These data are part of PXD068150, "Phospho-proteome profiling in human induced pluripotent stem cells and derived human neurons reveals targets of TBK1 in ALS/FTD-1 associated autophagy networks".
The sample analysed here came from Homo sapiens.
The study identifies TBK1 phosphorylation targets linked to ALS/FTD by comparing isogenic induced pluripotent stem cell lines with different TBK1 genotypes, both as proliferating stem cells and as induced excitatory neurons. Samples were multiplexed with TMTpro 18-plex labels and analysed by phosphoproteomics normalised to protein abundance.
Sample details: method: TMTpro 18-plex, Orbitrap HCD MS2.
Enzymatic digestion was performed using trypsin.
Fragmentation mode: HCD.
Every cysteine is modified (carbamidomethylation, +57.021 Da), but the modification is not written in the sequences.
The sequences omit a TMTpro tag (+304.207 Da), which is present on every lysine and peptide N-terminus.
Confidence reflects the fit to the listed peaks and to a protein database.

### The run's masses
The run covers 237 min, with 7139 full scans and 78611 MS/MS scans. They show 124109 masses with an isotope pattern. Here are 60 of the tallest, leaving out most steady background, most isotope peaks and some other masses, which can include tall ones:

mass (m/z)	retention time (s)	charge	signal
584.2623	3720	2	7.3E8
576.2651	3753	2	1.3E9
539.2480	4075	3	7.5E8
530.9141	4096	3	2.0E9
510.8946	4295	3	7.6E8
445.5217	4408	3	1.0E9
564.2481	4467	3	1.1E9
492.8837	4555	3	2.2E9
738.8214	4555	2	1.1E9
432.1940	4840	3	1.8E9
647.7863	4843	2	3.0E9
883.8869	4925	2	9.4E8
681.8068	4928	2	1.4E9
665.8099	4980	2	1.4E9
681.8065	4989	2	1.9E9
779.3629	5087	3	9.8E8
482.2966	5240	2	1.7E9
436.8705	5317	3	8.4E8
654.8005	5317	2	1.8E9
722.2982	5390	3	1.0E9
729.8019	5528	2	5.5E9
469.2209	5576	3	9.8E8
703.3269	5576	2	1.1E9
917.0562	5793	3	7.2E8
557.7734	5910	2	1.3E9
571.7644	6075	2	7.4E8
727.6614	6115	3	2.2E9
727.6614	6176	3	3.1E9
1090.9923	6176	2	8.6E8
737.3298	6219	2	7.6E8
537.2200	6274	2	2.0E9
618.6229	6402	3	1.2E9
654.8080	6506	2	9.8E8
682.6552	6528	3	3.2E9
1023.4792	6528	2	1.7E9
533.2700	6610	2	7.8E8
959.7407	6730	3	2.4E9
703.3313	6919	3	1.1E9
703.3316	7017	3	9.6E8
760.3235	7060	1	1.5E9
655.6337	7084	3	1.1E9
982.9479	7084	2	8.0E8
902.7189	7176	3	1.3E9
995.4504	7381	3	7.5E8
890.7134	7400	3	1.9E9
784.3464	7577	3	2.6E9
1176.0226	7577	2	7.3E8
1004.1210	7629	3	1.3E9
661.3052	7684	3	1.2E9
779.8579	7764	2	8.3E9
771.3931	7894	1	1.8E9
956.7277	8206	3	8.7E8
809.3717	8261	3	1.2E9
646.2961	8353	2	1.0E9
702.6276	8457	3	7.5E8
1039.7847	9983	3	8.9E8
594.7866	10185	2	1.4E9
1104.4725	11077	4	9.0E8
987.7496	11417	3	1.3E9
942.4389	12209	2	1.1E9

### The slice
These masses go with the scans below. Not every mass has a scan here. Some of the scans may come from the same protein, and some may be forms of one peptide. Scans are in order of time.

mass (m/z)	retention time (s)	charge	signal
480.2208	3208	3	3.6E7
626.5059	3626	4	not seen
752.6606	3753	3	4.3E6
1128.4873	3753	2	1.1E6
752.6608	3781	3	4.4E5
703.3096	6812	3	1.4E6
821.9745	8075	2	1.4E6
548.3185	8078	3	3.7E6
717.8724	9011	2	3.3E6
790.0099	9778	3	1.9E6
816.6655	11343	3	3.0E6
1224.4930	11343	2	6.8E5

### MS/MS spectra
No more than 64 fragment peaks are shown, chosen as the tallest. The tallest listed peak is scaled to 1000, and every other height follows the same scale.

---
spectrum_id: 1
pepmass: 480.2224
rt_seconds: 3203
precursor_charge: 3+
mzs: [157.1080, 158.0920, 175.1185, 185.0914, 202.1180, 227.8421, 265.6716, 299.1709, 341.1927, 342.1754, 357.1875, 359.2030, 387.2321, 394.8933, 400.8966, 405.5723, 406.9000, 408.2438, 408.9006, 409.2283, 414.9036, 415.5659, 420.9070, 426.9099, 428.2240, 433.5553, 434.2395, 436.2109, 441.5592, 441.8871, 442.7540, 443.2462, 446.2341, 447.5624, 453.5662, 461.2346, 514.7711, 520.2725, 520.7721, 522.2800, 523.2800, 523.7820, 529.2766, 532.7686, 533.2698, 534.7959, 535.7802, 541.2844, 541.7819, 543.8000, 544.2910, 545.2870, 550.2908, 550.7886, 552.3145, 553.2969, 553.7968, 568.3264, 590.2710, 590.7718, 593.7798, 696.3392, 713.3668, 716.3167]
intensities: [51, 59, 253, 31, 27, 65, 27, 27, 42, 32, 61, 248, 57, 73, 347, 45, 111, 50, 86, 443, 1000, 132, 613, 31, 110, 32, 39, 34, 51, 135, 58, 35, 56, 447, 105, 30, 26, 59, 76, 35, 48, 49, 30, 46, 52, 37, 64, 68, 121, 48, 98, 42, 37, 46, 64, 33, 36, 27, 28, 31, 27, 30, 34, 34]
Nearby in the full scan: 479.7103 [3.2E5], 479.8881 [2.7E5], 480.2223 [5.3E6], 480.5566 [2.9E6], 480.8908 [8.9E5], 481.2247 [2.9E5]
Fragment ions: -
Top hit: unknown

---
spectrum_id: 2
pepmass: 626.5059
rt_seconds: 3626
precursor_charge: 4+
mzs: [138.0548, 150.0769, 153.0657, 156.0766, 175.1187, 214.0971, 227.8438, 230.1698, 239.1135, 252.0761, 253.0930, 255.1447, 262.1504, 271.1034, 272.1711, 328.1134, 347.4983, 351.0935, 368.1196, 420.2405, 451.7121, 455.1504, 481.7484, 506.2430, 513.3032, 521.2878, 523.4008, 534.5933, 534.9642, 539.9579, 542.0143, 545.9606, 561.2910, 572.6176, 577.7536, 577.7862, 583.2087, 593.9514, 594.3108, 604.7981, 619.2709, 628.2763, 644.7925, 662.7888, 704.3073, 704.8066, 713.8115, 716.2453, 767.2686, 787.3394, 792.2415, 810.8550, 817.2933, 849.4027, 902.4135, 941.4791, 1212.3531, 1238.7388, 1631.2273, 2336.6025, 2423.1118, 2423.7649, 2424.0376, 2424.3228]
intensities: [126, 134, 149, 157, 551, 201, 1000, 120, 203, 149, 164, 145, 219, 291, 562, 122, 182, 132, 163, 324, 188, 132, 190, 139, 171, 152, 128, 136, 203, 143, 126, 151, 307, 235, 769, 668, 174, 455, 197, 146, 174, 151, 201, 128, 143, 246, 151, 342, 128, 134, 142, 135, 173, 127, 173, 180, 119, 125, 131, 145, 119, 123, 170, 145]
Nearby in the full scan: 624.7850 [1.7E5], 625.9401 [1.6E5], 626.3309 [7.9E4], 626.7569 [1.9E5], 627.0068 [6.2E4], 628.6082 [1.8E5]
Fragment ions:
253.09  y2-H2O
271.10  y2
368.12  y3-NH3
420.24  b1
451.71  b5++
455.15  y4-NH3
521.29  b2
577.75  b7++
583.21  y5-H2O
619.27  b8-H2O++
628.28  b8++
662.79  b9-H2O++
716.25  y6
817.29  y7
902.41  b5
Top hit: DTHEDHDTSTENTDESNHD [0.90]
Source protein: Ran-specific GTPase-activating protein (RANBP1, P43487)

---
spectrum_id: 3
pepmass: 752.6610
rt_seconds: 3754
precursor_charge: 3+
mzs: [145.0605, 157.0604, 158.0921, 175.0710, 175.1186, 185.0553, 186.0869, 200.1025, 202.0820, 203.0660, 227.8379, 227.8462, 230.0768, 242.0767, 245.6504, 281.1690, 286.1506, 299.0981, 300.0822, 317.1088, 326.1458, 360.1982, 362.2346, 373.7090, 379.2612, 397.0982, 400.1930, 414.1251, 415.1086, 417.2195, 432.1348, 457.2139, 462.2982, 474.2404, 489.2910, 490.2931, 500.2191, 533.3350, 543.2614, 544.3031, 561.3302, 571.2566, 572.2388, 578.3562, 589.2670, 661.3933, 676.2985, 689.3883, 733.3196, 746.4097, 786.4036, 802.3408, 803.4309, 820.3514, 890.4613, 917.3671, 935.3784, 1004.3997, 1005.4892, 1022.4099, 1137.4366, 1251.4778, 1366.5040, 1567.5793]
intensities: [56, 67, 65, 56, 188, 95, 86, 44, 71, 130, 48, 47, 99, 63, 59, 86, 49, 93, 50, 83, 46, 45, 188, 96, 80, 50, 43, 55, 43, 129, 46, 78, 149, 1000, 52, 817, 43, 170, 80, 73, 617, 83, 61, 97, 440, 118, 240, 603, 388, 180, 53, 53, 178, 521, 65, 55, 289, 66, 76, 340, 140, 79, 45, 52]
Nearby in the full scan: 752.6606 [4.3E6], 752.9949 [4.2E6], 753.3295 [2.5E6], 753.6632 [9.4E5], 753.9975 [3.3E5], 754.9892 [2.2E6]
Fragment ions:
145.06  internal GS
158.09  y1-NH3
175.07  internal SD-CO
175.12  y1
185.06  internal SD-H2O
186.09  internal QG
200.10  internal QA
202.08  internal GGS
203.07  internal SD
230.08  internal DN
286.15  y2-NH3
299.10  internal SDN-H2O
317.11  internal SDN
360.20  y3
362.23  b1
400.19  y4-NH3
417.22  y4
432.13  internal SDND
457.21  y5-NH3
462.30  a2
474.24  y5
490.29  b2
533.34  a3
544.30  b3-NH3
561.33  b3
572.24  y6-NH3
589.27  y6
661.39  a4
676.30  y7
689.39  b4
733.32  y8
746.41  b5
786.40  b6-NH3
802.34  y9-H2O
803.43  b6
820.35  y9
890.46  b7
917.37  y10-H2O
935.38  y10
1004.40  y11-H2O
1005.49  b8
1022.41  y11
1137.44  y12
1251.48  y13
1366.50  y14
1567.58  y17
Top hit: GQAQGGSDNDSDSGSN(+0.98)GGGQR [0.99]
Source protein: RNA polymerase II-associated factor 1 homolog (PAF1, Q8N7H5)

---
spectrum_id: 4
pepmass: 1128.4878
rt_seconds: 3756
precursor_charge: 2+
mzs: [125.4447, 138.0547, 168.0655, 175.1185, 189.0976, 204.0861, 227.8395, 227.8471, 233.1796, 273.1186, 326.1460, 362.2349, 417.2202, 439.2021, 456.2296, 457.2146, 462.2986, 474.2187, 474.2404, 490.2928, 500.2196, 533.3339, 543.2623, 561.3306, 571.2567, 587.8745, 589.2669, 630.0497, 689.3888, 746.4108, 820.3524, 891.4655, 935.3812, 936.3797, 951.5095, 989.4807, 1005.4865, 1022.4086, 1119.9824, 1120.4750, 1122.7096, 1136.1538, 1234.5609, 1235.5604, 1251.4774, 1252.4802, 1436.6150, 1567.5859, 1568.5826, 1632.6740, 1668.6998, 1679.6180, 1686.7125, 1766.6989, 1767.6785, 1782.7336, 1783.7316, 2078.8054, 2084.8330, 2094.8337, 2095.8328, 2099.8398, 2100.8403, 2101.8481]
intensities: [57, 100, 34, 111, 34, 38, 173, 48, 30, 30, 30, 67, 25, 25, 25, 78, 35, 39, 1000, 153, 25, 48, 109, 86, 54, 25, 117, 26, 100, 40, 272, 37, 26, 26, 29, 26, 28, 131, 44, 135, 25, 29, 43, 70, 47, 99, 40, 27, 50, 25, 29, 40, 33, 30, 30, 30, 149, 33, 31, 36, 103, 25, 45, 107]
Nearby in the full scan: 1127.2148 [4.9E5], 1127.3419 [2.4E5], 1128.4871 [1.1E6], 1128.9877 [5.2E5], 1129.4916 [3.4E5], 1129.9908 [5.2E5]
The same neutral mass as scan 3, at another charge and at about the same time. The peaks in common include scan 3's y4, y5, y6, y9, y10, y11, y13 and y17.
Fragment ions:
175.12  y1
362.23  b1
417.22  y4
457.21  y5-NH3
462.30  a2
474.24  y5
490.29  b2
533.33  a3
561.33  b3
589.27  y6
689.39  b4
746.41  b5
820.35  y9
935.38  y10
936.38  y10 isotope
1005.49  b8
1022.41  y11
1119.98  precursor-NH3++
1234.56  b10
1251.48  y13
1436.62  b12
1567.59  y17
1782.73  b16
Top hit: GQAQGGSDNDSDSGSN(+0.98)GGGQR [0.99]
Source protein: RNA polymerase II-associated factor 1 homolog (PAF1, Q8N7H5)

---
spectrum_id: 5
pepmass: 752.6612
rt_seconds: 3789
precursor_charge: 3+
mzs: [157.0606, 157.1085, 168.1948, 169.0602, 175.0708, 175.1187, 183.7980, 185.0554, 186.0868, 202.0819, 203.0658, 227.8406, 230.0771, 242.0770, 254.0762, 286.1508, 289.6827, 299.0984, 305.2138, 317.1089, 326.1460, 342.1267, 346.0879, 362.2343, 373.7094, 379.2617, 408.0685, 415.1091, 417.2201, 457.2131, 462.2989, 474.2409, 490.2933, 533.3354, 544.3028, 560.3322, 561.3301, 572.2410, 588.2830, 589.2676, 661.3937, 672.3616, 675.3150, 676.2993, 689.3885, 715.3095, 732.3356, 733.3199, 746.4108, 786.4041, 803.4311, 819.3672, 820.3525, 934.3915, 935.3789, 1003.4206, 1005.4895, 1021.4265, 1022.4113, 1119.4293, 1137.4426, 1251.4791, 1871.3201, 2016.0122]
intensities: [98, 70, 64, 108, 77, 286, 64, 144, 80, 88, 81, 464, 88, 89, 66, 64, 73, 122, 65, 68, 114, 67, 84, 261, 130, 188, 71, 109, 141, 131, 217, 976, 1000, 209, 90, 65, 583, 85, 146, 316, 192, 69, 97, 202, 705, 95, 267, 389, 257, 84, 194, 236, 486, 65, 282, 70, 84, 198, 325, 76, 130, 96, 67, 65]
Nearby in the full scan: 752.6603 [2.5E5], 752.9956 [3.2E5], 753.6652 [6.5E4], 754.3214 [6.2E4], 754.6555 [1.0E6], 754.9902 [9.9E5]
Same precursor as scan 3. Recurring here: that scan's y6, y7, y8, y9, y10, y11, y12 and y13.
Fragment ions:
157.11  y1-H2O
175.07  internal SD-CO
175.12  y1
185.06  internal SD-H2O
186.09  internal QG
202.08  internal GGS
203.07  internal SD
230.08  internal DN
286.15  y2-NH3
299.10  internal SDN-H2O
305.21  whole tag
317.11  internal SDN
362.23  b1
417.22  y4
457.21  y5-NH3
462.30  a2
474.24  y5
490.29  b2
533.34  a3
544.30  b3-NH3
561.33  b3
572.24  y6-NH3
589.27  y6
661.39  a4
672.36  b4-NH3
676.30  y7
689.39  b4
715.31  y8-H2O
733.32  y8
746.41  b5
786.40  b6-NH3
803.43  b6
820.35  y9
935.38  y10
1005.49  b8
1022.41  y11
1119.43  y12-H2O
1137.44  y12
1251.48  y13
Top hit: GQAQGGSDNDSDSGSN(+0.98)GGGQR [0.99]
Source protein: RNA polymerase II-associated factor 1 homolog (PAF1, Q8N7H5)

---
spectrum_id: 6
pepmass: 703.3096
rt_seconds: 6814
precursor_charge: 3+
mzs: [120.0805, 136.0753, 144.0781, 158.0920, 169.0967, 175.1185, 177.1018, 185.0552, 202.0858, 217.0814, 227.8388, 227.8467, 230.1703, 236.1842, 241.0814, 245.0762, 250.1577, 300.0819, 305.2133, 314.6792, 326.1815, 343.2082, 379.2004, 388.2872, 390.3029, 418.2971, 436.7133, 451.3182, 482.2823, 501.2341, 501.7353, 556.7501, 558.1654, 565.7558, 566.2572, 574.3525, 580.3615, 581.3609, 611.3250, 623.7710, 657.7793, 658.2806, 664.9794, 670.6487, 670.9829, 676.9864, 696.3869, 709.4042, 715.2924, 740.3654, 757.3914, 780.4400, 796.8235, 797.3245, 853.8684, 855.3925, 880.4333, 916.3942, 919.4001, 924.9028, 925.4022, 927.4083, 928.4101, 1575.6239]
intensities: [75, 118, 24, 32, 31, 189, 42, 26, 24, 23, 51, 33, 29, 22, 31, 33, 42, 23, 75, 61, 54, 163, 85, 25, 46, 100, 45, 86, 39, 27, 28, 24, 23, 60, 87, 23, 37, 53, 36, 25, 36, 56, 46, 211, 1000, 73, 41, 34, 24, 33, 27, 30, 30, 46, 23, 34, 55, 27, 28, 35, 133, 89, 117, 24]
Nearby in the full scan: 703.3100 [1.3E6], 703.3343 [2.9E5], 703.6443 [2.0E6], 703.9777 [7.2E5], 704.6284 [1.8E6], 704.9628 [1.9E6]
Fragment ions:
136.08  immonium Y
158.09  y1-NH3
175.12  y1
250.16  y4++
305.21  whole tag
314.68  y5++
326.18  y3-NH3
343.21  y3
379.20  y6++
390.30  a1
418.30  b1
436.71  y7++
482.28  y4-NH3
501.23  y8++
501.74  y8++ isotope
556.75  y9-H2O++
565.76  y9++
581.36  b2
611.33  y5-NH3
657.78  y11-H3PO4++
658.28  y11-H3PO4++ isotope
670.65  precursor-H3PO4+++
696.39  b3
715.29  y12-H3PO4++
740.37  y6-NH3
757.39  y6
796.82  y13-H3PO4++
797.32  y13-H3PO4++ isotope
855.39  y7-NH3
880.43  b5-H3PO4
Top hit: LYDS(+79.97)DEEDEERPAR [0.99]
Source protein: DNA replication licensing factor MCM2 (MCM2, P49736)

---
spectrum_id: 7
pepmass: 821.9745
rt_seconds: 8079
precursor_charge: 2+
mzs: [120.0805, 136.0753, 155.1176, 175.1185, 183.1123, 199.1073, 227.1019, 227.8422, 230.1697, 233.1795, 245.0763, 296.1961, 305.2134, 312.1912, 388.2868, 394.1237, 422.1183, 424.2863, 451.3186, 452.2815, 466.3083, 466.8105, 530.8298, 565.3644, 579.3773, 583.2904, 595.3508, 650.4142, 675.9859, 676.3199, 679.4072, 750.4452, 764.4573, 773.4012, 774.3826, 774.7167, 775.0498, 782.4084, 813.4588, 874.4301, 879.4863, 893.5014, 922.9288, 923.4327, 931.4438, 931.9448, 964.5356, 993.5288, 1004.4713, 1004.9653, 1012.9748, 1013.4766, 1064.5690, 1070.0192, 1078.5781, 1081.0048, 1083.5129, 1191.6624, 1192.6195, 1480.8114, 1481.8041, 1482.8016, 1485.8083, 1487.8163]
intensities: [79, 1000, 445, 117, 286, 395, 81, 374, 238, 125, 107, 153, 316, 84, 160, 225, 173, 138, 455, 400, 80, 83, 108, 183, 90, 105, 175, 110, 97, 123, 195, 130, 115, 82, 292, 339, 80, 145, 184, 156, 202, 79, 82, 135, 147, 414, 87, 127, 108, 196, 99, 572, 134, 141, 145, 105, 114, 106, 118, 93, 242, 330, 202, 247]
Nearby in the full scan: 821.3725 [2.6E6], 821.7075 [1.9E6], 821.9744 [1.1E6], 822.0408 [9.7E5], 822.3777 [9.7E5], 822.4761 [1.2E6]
Fragment ions:
120.08  immonium F
305.21  whole tag
424.29  a1
451.32  y1
452.28  b1
565.36  b2
579.38  y2
650.41  y3
679.41  b3
750.45  b4
764.46  y4
813.46  precursor-NH3++
879.49  b5
893.50  y5
964.54  y6
993.53  b6
1064.57  b7
1078.58  y7
1191.66  y8
1192.62  b8
Top hit: FLNAENAQK [0.99]
Source protein: Ran-specific GTPase-activating protein (RANBP1, P43487)

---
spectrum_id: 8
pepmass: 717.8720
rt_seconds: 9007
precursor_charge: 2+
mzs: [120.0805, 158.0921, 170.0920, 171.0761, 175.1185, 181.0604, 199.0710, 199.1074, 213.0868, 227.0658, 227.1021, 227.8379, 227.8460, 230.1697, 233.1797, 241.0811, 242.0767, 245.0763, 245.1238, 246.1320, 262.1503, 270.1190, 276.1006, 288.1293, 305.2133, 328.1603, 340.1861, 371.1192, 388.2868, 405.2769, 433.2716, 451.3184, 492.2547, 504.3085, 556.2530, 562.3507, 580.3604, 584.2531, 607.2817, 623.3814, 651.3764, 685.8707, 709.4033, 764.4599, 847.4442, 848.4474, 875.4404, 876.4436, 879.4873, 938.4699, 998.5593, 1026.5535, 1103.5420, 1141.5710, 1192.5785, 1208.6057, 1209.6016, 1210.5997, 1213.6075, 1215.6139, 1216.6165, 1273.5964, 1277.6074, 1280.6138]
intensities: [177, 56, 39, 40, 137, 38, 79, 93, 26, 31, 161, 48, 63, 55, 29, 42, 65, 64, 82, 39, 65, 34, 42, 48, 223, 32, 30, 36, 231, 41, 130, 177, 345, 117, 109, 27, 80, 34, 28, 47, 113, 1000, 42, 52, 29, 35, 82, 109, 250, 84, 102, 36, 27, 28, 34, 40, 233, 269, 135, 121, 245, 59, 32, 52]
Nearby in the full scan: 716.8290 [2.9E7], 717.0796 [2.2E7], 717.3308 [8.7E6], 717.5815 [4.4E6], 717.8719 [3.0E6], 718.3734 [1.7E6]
Fragment ions:
120.08  immonium F
158.09  y1-NH3
175.12  y1
245.12  y2-NH3
262.15  y2
270.12  y4-NH3++
305.21  whole tag
405.28  a1
433.27  b1
492.25  y4-CH4SO
504.31  b2
556.25  y4
607.28  y5-CH4SO
623.38  a3
651.38  b3
685.87  precursor-CH4SO++
764.46  b4
879.49  b5
938.47  y8-CH4SO
998.56  a6
1026.55  b6
Top hit: QAFIDFM(+15.99)SR [0.99]
Source protein: Alpha-actinin-4 (ACTN4, O43707) (or a close relative)

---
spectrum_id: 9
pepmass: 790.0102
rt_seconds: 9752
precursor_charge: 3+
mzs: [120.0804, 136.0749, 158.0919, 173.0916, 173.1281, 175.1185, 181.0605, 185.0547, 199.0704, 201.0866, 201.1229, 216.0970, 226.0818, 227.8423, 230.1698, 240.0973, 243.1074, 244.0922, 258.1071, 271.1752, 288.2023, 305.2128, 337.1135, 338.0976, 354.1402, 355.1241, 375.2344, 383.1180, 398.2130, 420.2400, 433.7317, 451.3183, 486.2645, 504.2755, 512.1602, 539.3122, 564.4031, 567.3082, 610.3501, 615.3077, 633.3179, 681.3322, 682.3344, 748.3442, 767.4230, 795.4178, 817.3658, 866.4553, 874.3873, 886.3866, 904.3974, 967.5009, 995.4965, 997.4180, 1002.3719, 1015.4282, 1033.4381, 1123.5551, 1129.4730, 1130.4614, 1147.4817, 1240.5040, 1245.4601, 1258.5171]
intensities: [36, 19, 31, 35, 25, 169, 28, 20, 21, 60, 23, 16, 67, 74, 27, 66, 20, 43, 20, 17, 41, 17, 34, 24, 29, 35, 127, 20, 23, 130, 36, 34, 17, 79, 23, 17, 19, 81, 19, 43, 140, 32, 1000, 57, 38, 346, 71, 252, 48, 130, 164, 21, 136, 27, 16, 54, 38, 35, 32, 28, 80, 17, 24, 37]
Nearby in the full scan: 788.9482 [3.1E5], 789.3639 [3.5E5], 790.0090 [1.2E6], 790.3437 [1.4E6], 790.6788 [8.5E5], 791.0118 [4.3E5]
Fragment ions:
120.08  immonium F
158.09  y1-NH3
173.09  internal AE-CO
173.13  internal SL-CO
175.12  y1
201.09  internal AE
201.12  internal SL
216.10  internal NE-CO
226.08  internal NE-H2O
240.10  internal EQ-H2O
243.11  internal QN
244.09  internal NE
258.11  internal EQ
271.18  y2-NH3
288.20  y2
305.21  whole tag
375.23  y3
420.24  b1
486.26  y4-H2O
504.28  y4
539.31  a2
567.31  b2
615.31  y5-H2O
633.32  y5
682.33  b3
748.34  y6
767.42  a4
795.42  b4
817.37  y7-H3PO4
866.46  b5
904.40  y8-H3PO4
967.50  a6
995.50  b6
1002.37  y8
1033.44  y9-H3PO4
1123.56  b7
1147.48  y10-H3PO4
1245.46  y10
Top hit: DFDIAEQNESS(+79.97)DEESLR [0.90] or DFDIAEQNES(+79.97)SDEESLR [0.10]
The site of the modification is ambiguous.
Source protein: DnaJ homolog subfamily C member 1 (DNAJC1, Q96KC8)

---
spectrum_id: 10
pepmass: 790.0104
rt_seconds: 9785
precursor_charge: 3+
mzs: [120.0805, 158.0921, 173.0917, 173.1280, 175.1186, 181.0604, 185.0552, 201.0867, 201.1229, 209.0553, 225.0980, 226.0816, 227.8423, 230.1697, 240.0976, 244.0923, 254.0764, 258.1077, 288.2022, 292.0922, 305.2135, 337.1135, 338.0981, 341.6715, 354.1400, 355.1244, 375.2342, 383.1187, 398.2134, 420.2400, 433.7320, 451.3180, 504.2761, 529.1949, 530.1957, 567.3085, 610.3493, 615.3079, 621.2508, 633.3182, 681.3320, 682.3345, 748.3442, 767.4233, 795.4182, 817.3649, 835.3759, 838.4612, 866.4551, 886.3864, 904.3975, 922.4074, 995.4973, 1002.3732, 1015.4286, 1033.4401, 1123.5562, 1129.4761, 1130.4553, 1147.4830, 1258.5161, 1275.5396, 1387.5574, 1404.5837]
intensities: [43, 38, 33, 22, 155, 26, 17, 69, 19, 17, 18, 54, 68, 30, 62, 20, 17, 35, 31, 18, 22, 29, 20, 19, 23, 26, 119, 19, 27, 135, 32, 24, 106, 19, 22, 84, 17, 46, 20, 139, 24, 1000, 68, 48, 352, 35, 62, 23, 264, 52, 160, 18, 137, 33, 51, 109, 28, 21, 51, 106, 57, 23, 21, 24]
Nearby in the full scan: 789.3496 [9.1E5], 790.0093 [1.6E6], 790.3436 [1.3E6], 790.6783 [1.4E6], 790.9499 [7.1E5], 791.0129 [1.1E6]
The same precursor as scan 9. A modification may sit on another residue here, which would move the fragments between the two sites. Recurring here: scan 9's b7, y1, y2, y3, y4, y5, y6 and y8.
Fragment ions:
120.08  immonium F
158.09  y1-NH3
173.09  internal AE-CO
173.13  internal SL-CO
175.12  y1
201.09  internal AE
201.12  internal SL
226.08  internal NE-H2O
240.10  internal EQ-H2O
244.09  internal NE
258.11  internal EQ
288.20  y2
305.21  whole tag
375.23  y3
420.24  b1
504.28  y4
567.31  b2
615.31  y5-H2O
633.32  y5
682.33  b3
748.34  y6
767.42  a4
795.42  b4
817.36  y7-H2O
835.38  y7
838.46  a5
866.46  b5
904.40  y8-H3PO4
995.50  b6
1002.37  y8
1033.44  y9-H3PO4
1123.56  b7
1147.48  y10-H3PO4
1275.54  y11-H3PO4
1404.58  y12-H3PO4
Top hit: DFDIAEQNES(+79.97)SDEESLR [0.90] or DFDIAEQNESS(+79.97)DEESLR [0.05]
The site of the modification is ambiguous.
Source protein: DnaJ homolog subfamily C member 1 (DNAJC1, Q96KC8)

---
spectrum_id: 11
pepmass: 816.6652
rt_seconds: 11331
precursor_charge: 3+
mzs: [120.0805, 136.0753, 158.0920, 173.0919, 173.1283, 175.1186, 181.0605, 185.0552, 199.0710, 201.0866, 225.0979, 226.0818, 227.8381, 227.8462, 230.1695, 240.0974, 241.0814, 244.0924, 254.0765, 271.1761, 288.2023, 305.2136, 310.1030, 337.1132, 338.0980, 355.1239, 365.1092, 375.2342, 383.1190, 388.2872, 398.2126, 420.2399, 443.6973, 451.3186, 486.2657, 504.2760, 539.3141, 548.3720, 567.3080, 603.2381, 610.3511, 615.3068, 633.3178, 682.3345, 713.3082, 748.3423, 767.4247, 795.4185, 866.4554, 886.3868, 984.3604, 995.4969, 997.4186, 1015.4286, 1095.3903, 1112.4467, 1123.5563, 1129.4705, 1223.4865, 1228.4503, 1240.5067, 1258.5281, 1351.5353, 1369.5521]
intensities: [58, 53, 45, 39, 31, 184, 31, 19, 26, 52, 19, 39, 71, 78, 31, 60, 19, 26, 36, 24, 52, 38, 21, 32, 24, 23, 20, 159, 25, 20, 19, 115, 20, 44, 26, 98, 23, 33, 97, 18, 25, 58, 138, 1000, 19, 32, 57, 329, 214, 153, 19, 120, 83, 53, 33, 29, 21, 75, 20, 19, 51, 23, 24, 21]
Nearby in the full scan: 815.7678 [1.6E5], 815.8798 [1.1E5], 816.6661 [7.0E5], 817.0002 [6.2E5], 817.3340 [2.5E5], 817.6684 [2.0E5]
Compared with scan 10, this peptide measures about 79.96 Da heavier. The peaks in common include scan 10's b6, b7, y1, y2, y3, y4, y5 and y6.
Fragment ions:
120.08  immonium F
158.09  y1-NH3
173.09  internal AE-CO
175.12  y1
201.09  internal AE
226.08  internal NE-H2O
244.09  internal NE
271.18  y2-NH3
288.20  y2
305.21  whole tag
375.23  y3
420.24  b1
486.27  y4-H2O
504.28  y4
539.31  a2
567.31  b2
615.31  y5-H2O
633.32  y5
682.33  b3
748.34  y6
767.42  a4
795.42  b4
866.46  b5
984.36  y8-H3PO4
995.50  b6
1123.56  b7
Top hit: DFDIAEQNES(+79.97)S(+79.97)DEESLR [0.99]
Source protein: DnaJ homolog subfamily C member 1 (DNAJC1, Q96KC8)

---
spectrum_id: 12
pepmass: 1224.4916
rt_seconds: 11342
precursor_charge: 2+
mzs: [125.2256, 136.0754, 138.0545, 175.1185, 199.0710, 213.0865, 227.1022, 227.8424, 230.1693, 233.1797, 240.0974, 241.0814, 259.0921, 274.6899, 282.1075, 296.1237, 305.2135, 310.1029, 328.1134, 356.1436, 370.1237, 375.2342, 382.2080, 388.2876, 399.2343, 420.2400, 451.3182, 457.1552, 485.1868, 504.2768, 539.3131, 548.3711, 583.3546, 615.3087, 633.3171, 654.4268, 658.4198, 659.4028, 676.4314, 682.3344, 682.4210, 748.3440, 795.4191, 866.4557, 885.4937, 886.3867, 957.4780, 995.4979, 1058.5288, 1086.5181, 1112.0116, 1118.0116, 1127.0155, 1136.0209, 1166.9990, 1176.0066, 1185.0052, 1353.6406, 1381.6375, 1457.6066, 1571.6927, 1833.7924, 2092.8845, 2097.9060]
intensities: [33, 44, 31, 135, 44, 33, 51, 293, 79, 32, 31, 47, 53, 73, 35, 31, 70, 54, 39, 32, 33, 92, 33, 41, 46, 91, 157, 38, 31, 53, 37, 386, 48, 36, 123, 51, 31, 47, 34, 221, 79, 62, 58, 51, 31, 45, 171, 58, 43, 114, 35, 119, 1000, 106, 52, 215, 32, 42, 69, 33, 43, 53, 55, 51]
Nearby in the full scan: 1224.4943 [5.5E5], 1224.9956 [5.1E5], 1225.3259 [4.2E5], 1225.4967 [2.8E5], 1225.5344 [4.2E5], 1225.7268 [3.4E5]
The same neutral mass as scan 11, at another charge and at about the same time. Shared peaks include that scan's b4, b5, b6, y1, y3, y4, y5 and y6.
Fragment ions:
175.12  y1
305.21  whole tag
375.23  y3
420.24  b1
504.28  y4
539.31  a2
615.31  y5-H2O
633.32  y5
682.33  b3
748.34  y6
795.42  b4
866.46  b5
995.50  b6
Top hit: DFDIAEQNES(+79.97)S(+79.97)DEESLR [0.99]
Source protein: DnaJ homolog subfamily C member 1 (DNAJC1, Q96KC8)

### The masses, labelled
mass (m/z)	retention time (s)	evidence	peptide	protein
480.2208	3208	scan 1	not assigned	-
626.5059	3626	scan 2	DTHEDHDTSTENTDESNHD	RANBP1
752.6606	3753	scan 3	GQAQGGSDNDSDSGSN(+0.98)GGGQR	PAF1
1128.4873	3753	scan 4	GQAQGGSDNDSDSGSN(+0.98)GGGQR	PAF1
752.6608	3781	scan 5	GQAQGGSDNDSDSGSN(+0.98)GGGQR	PAF1
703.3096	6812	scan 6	LYDS(+79.97)DEEDEERPAR	MCM2
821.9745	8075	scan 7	FLNAENAQK	RANBP1
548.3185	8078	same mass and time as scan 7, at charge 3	FLNAENAQK	RANBP1
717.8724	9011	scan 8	QAFIDFM(+15.99)SR	ACTN4 (or a close relative)
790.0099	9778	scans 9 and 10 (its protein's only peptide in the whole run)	DFDIAEQNES(+79.97)SDEESLR (site uncertain)	DNAJC1 (rests on one peptide)
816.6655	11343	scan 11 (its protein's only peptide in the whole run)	DFDIAEQNES(+79.97)S(+79.97)DEESLR	DNAJC1 (rests on one peptide)
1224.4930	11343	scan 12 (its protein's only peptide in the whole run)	DFDIAEQNES(+79.97)S(+79.97)DEESLR	DNAJC1 (rests on one peptide)

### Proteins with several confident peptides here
- Scans 2 and 7: 2 peptides of Ran-specific GTPase-activating protein (RANBP1, P43487). These scans cover residues 6-24 and 142-150 of its 201 residues.